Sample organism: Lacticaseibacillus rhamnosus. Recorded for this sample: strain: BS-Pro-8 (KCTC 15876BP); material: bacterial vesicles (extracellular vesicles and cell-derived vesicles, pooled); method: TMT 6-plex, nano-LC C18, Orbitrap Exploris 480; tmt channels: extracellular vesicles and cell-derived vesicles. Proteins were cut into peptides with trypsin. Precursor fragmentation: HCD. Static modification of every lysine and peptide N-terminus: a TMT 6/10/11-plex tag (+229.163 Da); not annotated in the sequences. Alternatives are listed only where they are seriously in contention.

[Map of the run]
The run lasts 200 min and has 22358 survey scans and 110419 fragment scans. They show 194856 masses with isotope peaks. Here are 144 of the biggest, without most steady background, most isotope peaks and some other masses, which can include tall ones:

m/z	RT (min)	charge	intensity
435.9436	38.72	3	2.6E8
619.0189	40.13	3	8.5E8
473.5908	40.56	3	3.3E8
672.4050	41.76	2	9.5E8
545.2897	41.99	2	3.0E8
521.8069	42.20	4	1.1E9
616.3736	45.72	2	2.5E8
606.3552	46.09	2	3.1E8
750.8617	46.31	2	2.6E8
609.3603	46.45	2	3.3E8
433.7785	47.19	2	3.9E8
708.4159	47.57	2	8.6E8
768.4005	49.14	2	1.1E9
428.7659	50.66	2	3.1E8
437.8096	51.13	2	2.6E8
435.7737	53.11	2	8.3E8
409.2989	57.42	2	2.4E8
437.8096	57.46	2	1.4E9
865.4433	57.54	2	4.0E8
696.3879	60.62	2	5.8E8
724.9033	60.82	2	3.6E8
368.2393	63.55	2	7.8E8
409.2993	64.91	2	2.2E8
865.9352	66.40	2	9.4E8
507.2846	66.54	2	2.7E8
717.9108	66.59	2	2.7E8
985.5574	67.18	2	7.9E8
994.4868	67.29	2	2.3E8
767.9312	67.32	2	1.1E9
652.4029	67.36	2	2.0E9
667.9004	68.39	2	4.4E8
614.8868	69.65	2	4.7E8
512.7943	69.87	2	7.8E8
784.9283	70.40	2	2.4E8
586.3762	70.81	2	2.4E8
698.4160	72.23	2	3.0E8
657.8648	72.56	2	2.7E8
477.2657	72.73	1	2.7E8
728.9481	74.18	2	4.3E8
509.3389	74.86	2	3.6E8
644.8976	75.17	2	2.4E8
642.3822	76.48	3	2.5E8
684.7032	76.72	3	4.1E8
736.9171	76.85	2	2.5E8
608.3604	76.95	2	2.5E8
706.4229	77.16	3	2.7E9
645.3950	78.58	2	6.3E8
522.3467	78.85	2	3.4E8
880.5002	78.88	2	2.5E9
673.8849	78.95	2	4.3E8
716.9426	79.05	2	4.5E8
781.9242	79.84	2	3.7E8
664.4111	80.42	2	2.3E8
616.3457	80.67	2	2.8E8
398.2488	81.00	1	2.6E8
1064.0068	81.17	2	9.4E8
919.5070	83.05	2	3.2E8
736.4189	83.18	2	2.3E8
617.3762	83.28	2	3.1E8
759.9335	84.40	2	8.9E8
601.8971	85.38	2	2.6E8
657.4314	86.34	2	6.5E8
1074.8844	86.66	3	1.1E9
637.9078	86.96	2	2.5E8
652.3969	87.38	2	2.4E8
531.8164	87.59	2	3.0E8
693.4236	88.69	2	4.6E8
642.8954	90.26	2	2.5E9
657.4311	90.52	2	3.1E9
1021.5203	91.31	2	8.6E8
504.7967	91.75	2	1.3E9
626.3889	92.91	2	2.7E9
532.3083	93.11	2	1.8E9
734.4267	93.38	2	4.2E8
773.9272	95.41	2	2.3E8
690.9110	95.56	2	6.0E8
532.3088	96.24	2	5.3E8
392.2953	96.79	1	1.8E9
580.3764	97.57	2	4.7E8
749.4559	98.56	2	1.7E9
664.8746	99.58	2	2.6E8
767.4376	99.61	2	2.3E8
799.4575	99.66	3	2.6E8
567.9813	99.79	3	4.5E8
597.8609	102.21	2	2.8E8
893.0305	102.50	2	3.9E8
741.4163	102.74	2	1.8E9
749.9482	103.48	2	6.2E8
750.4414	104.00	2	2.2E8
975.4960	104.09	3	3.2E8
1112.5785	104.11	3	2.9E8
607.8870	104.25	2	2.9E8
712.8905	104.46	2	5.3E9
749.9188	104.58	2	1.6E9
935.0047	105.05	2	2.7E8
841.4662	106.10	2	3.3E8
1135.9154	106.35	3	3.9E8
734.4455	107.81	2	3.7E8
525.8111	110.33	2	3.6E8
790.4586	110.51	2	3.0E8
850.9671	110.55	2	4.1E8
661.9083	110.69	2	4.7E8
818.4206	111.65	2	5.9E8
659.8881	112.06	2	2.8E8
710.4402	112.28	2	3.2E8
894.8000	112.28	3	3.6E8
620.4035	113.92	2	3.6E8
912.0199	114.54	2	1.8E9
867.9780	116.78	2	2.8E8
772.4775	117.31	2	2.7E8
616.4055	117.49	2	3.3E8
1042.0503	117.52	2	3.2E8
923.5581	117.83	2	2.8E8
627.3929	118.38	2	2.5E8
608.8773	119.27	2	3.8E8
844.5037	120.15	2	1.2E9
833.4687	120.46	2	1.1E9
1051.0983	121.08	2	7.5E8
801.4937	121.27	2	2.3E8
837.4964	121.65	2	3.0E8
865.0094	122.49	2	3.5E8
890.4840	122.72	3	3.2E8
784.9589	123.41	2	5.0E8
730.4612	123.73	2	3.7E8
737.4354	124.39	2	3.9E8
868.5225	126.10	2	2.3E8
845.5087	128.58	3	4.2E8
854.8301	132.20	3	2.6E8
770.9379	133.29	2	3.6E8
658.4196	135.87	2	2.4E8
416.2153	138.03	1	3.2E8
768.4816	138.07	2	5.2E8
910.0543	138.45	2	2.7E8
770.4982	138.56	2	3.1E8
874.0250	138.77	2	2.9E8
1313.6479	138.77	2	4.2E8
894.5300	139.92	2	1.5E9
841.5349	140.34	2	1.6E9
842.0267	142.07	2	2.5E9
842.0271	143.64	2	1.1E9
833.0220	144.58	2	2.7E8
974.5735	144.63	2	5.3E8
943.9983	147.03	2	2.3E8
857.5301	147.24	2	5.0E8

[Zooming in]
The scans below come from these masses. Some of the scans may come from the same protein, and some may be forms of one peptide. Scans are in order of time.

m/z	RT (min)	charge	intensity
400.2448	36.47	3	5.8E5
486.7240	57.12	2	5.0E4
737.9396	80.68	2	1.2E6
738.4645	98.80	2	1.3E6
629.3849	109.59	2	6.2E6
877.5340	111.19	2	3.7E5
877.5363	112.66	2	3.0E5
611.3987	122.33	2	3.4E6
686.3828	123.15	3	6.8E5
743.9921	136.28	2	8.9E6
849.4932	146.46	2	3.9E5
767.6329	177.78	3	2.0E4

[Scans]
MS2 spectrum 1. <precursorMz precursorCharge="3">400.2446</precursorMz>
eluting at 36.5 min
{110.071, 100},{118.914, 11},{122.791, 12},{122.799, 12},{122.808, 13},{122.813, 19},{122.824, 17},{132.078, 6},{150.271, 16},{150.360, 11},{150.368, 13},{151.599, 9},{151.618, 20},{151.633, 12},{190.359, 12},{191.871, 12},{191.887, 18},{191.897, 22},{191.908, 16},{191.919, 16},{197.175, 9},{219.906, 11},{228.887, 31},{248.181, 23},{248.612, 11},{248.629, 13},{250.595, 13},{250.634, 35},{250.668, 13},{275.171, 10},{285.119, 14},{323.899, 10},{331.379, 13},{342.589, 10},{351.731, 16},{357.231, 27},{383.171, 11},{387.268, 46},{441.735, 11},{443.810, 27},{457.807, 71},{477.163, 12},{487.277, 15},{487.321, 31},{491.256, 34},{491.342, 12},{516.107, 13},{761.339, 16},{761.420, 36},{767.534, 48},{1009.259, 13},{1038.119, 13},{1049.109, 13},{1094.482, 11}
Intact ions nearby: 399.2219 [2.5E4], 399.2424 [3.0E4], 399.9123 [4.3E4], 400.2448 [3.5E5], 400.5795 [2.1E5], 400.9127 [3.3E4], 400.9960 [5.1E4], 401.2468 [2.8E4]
Fragment annotation: no assignments
Call: none found

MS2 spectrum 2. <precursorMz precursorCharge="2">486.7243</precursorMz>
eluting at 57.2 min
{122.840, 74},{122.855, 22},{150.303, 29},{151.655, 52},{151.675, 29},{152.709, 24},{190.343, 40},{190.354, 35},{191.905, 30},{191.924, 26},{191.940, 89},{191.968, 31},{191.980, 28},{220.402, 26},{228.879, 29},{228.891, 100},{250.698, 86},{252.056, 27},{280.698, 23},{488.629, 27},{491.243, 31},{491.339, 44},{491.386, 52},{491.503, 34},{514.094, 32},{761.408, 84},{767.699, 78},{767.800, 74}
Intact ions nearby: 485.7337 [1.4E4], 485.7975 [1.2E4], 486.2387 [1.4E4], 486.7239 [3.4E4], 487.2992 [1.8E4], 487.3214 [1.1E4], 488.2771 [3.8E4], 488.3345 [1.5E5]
Fragment annotation: no assignments
Call: unidentified

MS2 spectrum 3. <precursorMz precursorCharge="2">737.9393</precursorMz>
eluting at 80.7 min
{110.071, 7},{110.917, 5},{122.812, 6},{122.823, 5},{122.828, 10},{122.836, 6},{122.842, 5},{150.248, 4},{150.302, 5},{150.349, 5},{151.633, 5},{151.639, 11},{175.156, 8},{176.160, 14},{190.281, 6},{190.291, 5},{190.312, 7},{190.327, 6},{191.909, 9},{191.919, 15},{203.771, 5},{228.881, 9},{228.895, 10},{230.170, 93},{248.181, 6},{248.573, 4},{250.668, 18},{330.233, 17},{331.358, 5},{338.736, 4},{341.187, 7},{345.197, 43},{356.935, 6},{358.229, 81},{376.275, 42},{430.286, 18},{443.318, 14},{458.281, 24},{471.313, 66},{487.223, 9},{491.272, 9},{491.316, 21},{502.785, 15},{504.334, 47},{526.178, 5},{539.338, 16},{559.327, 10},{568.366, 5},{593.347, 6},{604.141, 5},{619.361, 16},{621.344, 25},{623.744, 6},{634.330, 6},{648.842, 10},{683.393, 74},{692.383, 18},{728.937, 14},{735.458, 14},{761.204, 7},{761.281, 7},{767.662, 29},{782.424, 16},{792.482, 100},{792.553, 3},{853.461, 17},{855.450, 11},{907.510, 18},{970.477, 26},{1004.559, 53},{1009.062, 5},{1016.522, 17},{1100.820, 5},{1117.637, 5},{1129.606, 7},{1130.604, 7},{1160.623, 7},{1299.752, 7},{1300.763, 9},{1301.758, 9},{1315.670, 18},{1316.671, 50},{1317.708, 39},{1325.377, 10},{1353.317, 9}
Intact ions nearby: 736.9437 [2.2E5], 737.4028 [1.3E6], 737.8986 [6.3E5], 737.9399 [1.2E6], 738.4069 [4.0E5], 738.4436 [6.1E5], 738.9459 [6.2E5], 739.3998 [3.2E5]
Fragment annotation: 376.275 = y1 +K, 539.338 = y2 +Y, 735.458 = y4 +PV, 792.482 = y5 +G, 907.510 = y6 +N(deam), 1004.559 = y7 +P, 502.785 = y7++, 1117.637 = y8 +L, 559.327 = y8++, 358.229 = b1 +Q, 471.313 = b2 +L, 568.366 = b3 +P, 683.393 = b4 +N(deam), 330.233 = a1, 443.318 = a2, 728.937 = prec-H2O++, 230.170 = tag ion
Call: QLPN(deam)GPVYK
Confidence: 99%
Not ruled out: none found
Protein: Lipoprotein (E6L36_11405, A0AB74IF56)

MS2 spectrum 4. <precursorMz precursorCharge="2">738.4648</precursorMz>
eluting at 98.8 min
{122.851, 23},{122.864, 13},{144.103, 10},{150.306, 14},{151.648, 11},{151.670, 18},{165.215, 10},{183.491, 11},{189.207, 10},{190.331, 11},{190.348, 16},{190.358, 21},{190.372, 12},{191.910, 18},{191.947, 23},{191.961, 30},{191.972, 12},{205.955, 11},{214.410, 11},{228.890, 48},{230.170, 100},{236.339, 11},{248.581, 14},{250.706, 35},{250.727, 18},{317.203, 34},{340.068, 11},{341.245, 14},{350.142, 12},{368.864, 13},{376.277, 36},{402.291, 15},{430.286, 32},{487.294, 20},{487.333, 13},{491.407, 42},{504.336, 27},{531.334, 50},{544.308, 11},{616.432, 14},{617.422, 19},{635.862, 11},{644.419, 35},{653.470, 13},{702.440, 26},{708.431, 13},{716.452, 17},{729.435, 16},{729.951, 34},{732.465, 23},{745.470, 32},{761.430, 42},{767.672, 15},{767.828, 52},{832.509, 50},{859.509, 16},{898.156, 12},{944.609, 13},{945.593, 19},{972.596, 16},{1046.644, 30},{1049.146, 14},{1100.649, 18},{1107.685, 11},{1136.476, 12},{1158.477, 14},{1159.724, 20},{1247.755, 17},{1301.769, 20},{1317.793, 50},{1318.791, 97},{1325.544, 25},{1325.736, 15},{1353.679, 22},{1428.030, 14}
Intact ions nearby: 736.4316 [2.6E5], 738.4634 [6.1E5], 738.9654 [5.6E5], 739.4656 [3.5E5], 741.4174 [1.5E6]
Fragment annotation: 376.277 = y1 +K, 504.336 = y2 +Q, 617.422 = y3 +L, 832.509 = y5 +TN, 945.593 = y6 +I, 1046.644 = y7 +T, 1159.724 = y8 +L, 317.203 = b1 +S, 430.286 = b2 +L, 531.334 = b3 +T, 644.419 = b4 +I, 745.470 = b5 +T, 859.509 = b6 +N, 972.596 = b7 +L, 1100.649 = b8 +Q, 402.291 = a2, 729.951 = prec-NH3++, 230.170 = tag ion
Call: SLTITNLQK
Confidence: 99%
Not ruled out: none found
Protein: ABC transporter ATP-binding protein (BWR10_10715, A0AAC9LXP7)

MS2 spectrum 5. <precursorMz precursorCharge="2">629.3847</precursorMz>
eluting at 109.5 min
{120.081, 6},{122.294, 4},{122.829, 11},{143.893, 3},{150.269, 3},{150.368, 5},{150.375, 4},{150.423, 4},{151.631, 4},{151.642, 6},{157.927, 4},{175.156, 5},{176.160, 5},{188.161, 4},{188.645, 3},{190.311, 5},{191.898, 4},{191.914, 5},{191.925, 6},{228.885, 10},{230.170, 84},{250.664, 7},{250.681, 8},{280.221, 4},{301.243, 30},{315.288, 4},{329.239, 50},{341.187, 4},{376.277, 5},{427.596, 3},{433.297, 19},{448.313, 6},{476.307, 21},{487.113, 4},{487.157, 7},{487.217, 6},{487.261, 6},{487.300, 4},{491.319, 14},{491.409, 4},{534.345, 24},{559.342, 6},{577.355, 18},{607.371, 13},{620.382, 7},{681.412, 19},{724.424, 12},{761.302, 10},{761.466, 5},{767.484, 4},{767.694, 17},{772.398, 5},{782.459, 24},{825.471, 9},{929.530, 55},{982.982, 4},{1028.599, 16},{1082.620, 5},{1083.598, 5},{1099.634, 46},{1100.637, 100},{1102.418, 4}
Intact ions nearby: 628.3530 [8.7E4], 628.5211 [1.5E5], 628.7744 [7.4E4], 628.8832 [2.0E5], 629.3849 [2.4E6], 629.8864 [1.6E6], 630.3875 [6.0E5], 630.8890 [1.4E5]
Fragment annotation: 376.277 = y1 +K, 433.297 = y2 +G, 534.345 = y3 +T, 681.412 = y4 +F, 782.459 = y5 +T, 929.530 = y6 +F, 329.239 = b1 +V, 476.307 = b2 +F, 577.355 = b3 +T, 724.424 = b4 +F, 825.471 = b5 +T, 559.342 = b3-H2O, 301.243 = a1, 448.313 = a2, 620.382 = prec-H2O++, 120.081 = Imm-F, 230.170 = tag ion
Call: VFTFTGK
Confidence: 99%
Not ruled out: none found
Protein: Lipoprotein (E6L36_11405, A0AB74IF56)

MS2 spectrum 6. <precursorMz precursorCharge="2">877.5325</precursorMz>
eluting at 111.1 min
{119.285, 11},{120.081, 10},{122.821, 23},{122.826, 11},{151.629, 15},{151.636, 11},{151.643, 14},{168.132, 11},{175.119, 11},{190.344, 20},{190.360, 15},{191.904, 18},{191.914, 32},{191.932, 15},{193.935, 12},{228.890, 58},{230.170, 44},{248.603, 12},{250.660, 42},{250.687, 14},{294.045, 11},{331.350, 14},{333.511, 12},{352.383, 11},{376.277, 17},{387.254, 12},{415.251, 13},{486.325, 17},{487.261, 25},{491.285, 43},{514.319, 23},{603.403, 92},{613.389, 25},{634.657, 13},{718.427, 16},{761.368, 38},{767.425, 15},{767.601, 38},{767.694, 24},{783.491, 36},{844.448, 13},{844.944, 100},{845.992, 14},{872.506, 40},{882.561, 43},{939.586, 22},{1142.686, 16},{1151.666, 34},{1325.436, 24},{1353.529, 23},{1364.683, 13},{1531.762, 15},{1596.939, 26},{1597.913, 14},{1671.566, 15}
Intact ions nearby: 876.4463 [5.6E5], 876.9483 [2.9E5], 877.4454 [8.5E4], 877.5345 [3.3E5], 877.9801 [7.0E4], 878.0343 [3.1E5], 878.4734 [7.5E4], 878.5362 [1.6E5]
Fragment annotation: 376.277 = y1 +K, 603.403 = y4 +GIG, 718.427 = y5 +N(deam), 872.506 = y7 +GP, 415.251 = b2 +GQ, 514.319 = b3 +V, 613.389 = b4 +V, 783.491 = b6 +GL, 882.561 = b7 +V, 939.586 = b8 +G, 1151.666 = b10 +PN(deam), 387.254 = a2, 486.325 = a3, 230.170 = tag ion
Call: GQVVGLVGPN(deam)GIGK
Confidence: 99%
Not ruled out: none found
Protein: ABC transporter ATP-binding protein (BWR10_10715, A0AAC9LXP7)

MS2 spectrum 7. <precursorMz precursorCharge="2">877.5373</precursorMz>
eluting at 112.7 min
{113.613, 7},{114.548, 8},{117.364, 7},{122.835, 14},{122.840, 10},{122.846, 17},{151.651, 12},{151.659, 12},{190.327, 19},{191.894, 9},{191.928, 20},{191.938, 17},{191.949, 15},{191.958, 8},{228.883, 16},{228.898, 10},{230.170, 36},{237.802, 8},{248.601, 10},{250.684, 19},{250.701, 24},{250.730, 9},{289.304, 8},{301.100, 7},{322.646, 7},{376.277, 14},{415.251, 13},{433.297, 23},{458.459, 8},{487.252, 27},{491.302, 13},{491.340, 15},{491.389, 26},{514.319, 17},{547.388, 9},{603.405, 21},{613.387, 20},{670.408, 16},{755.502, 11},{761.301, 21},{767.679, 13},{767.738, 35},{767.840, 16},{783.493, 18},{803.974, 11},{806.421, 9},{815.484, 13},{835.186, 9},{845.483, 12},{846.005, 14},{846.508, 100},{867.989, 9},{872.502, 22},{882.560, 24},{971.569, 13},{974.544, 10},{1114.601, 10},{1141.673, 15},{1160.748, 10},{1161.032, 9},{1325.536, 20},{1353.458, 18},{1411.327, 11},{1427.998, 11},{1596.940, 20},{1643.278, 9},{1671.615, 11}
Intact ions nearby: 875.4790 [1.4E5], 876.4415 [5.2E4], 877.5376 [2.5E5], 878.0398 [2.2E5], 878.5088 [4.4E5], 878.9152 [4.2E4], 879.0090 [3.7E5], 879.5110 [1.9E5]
The same precursor as scan 6, but 2 min later. The peaks in common include that scan's b2, b3, b4, b6, b7, y1, y4 and y7.
Fragment annotation: 376.277 = y1 +K, 433.297 = y2 +G, 603.405 = y4 +GI, 815.484 = y6 +PN(deam), 872.502 = y7 +G, 971.569 = y8 +V, 1141.673 = y10 +GL, 415.251 = b2 +GQ, 514.319 = b3 +V, 613.387 = b4 +V, 670.408 = b5 +G, 783.493 = b6 +L, 882.560 = b7 +V, 755.502 = a6, 230.170 = tag ion
Call: GQVVGLVGPN(deam)GIGK
Confidence: 98%
Not ruled out: none found
Protein: ABC transporter ATP-binding protein (BWR10_10715, A0AAC9LXP7)

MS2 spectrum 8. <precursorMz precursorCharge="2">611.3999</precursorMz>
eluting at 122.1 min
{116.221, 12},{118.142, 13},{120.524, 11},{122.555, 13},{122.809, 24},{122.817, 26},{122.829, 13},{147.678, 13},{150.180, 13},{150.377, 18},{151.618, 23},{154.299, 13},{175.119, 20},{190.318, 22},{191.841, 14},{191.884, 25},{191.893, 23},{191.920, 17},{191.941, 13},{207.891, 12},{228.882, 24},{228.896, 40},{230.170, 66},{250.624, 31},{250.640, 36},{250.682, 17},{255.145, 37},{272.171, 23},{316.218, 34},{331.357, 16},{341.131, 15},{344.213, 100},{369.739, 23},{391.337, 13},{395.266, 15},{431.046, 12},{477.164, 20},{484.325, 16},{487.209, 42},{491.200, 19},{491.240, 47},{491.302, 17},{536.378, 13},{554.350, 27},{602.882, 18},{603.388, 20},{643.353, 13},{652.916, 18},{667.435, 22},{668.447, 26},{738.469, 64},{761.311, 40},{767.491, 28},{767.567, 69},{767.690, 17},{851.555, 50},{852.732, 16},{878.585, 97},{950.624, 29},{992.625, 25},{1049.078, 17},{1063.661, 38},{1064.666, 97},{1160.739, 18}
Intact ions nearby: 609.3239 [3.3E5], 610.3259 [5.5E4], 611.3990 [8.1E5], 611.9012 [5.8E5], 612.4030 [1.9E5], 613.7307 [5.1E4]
Fragment annotation: 175.119 = y1 +R, 272.171 = y2 +P, 484.325 = y4 +LV, 668.447 = y6 +IA, 878.585 = y8 +PI, 344.213 = b1 +N, 554.350 = b3 +PI, 667.435 = b4 +I, 738.469 = b5 +A, 851.555 = b6 +L, 950.624 = b7 +V, 255.145 = y2-NH3, 316.218 = a1, 602.882 = prec-NH3++, 395.266 = internal PIIA, 230.170 = tag ion, 603.388 = prec-NH3++ isotope
Call: NPIIALVPR
Confidence: 99%
Not ruled out: none found
Protein: ECF transporter S component (BWR10_08765, A0AAX0K1D2)

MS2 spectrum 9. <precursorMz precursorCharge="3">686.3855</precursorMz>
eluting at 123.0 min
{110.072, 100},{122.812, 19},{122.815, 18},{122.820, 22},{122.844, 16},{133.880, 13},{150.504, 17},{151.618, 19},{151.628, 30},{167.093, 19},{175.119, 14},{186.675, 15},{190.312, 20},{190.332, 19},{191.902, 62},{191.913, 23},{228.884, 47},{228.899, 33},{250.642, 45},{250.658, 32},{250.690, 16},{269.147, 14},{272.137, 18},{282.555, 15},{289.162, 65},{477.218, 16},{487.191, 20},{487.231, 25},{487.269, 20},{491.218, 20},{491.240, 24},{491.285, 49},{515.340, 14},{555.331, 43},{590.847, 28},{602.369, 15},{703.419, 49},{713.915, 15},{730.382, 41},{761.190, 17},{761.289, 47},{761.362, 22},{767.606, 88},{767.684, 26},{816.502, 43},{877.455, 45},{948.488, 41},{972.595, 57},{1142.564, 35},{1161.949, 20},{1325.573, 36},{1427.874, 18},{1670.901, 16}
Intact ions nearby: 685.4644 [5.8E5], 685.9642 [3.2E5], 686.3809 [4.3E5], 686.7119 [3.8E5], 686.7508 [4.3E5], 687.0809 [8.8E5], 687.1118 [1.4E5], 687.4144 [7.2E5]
Fragment annotation: 175.119 = y1 +R, 289.162 = y2 +N, 730.382 = y6, 877.455 = y7 +F, 948.488 = y8 +A, 1142.564 = y10 +GH, 515.340 = b3 +ATL, 602.369 = b4 +S, 703.419 = b5 +T, 816.502 = b6 +L, 972.595 = b8 +VG, 555.331 = b9++ +H, 590.847 = b10++ +A, 713.915 = b12++ +FV, 272.137 = y2-NH3, 110.072 = Imm-H
Call: ATLSTLVGHAFVQVDNR
Confidence: 99%
Not ruled out: none found
Protein: Lipoprotein (E6L36_11405, A0AB74IF56)

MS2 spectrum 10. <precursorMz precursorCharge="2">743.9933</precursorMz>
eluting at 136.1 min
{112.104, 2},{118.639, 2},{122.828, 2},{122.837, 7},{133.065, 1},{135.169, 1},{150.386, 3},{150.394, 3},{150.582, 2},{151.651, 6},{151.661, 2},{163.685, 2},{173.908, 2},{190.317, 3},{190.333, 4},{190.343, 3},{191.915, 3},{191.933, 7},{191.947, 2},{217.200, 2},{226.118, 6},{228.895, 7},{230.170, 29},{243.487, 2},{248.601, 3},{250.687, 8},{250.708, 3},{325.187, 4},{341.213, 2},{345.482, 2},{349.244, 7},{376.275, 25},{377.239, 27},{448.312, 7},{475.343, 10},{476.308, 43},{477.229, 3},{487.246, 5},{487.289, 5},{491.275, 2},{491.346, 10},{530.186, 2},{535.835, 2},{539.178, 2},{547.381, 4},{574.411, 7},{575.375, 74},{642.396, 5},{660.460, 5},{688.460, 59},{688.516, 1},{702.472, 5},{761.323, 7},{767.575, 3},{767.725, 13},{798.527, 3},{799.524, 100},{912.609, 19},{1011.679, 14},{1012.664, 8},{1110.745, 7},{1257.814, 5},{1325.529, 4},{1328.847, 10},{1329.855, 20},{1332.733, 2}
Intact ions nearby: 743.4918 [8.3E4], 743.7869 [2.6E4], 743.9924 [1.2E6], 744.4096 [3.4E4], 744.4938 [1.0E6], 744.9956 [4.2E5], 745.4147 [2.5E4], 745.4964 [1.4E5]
Fragment annotation: 376.275 = y1 +K, 475.343 = y2 +V, 574.411 = y3 +V, 702.472 = y4 +Q, 799.524 = y5 +P, 912.609 = y6 +I, 1011.679 = y7 +V, 1110.745 = y8 +V, 377.239 = b1 +F, 476.308 = b2 +V, 575.375 = b3 +V, 688.460 = b4 +I, 349.244 = a1, 448.312 = a2, 547.381 = a3, 660.460 = a4, 226.118 = internal PQ, 325.187 = internal PQV, 230.170 = tag ion
Call: FVVIPQVVK
Confidence: 99%
Not ruled out: none found
Protein: Amino acid ABC transporter permease (BWR10_06020, A0A0E3CLC9)

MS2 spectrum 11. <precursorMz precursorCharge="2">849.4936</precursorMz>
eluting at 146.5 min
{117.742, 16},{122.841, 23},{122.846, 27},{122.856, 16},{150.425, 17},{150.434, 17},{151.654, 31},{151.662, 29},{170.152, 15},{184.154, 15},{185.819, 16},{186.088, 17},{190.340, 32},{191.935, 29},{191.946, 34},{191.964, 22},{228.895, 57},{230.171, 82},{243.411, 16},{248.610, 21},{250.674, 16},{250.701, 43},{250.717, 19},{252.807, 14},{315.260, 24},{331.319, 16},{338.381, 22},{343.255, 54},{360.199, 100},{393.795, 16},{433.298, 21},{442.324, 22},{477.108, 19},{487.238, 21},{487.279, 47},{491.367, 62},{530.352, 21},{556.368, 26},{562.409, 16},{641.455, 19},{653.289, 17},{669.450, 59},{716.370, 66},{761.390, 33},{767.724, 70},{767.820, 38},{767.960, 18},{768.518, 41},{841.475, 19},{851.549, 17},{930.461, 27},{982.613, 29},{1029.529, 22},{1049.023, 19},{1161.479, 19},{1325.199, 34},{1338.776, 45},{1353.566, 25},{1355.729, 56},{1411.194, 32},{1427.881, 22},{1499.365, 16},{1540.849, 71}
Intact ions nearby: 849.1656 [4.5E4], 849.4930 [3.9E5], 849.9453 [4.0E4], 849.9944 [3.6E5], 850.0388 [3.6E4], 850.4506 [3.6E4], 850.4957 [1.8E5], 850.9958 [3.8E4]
Fragment annotation: 360.199 = y3 +GQR, 716.370 = y7, 930.461 = y9 +VD, 1029.529 = y10 +V, 1355.729 = y13 +VNL, 343.255 = b1 +I, 442.324 = b2 +V, 556.368 = b3 +N, 669.450 = b4 +L, 768.518 = b5 +V, 982.613 = b7 +VD, 1338.776 = b11, 315.260 = a1, 641.455 = a4, 230.171 = tag ion
Call: IVNLVVDAVADGQR
Confidence: 99%
Not ruled out: none found
Protein: ABC transporter ATP-binding protein (BWR10_10715, A0AAC9LXP7)

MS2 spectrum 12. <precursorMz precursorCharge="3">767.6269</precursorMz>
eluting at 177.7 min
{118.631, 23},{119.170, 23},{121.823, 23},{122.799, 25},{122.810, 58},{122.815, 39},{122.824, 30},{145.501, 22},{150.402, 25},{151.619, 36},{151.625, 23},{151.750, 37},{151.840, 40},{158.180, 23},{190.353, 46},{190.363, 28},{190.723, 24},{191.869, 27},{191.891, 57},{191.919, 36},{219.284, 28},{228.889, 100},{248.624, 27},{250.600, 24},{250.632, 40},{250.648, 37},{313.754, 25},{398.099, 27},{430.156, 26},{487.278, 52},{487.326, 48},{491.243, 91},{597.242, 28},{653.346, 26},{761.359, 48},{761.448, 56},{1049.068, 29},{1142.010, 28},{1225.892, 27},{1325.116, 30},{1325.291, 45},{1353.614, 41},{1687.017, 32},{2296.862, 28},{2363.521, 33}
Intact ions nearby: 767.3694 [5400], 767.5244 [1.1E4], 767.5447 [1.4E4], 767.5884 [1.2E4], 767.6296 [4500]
Fragment annotation: no assignments
Call: unknown

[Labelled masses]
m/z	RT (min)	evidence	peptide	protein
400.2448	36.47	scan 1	unassigned	-
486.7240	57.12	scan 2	unassigned	-
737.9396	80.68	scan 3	QLPN(deam)GPVYK	Lipoprotein (A0AB74IF56)
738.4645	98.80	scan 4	SLTITNLQK	ABC transporter ATP-binding protein (A0AAC9LXP7)
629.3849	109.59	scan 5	VFTFTGK	Lipoprotein (A0AB74IF56)
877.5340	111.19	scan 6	GQVVGLVGPN(deam)GIGK	ABC transporter ATP-binding protein (A0AAC9LXP7)
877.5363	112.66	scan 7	GQVVGLVGPN(deam)GIGK	ABC transporter ATP-binding protein (A0AAC9LXP7)
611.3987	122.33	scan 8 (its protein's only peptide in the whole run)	NPIIALVPR	ECF transporter S component (A0AAX0K1D2) (rests on one peptide)
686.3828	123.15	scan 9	ATLSTLVGHAFVQVDNR	Lipoprotein (A0AB74IF56)
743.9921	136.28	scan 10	FVVIPQVVK	Amino acid ABC transporter permease (A0A0E3CLC9)
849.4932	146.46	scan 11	IVNLVVDAVADGQR	ABC transporter ATP-binding protein (A0AAC9LXP7)
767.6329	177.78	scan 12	unassigned	-

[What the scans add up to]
- Scans 3, 5 and 9: 3 peptides of Lipoprotein (E6L36_11405, A0AB74IF56). These scans cover residues 49-65, 108-114 and 136-144 of its 157 residues.
- Scans 4, 6, 7 and 11: 3 peptides of ABC transporter ATP-binding protein (BWR10_10715, A0AAC9LXP7). These scans cover residues 2-10, 28-41 and 166-179 of its 295 residues.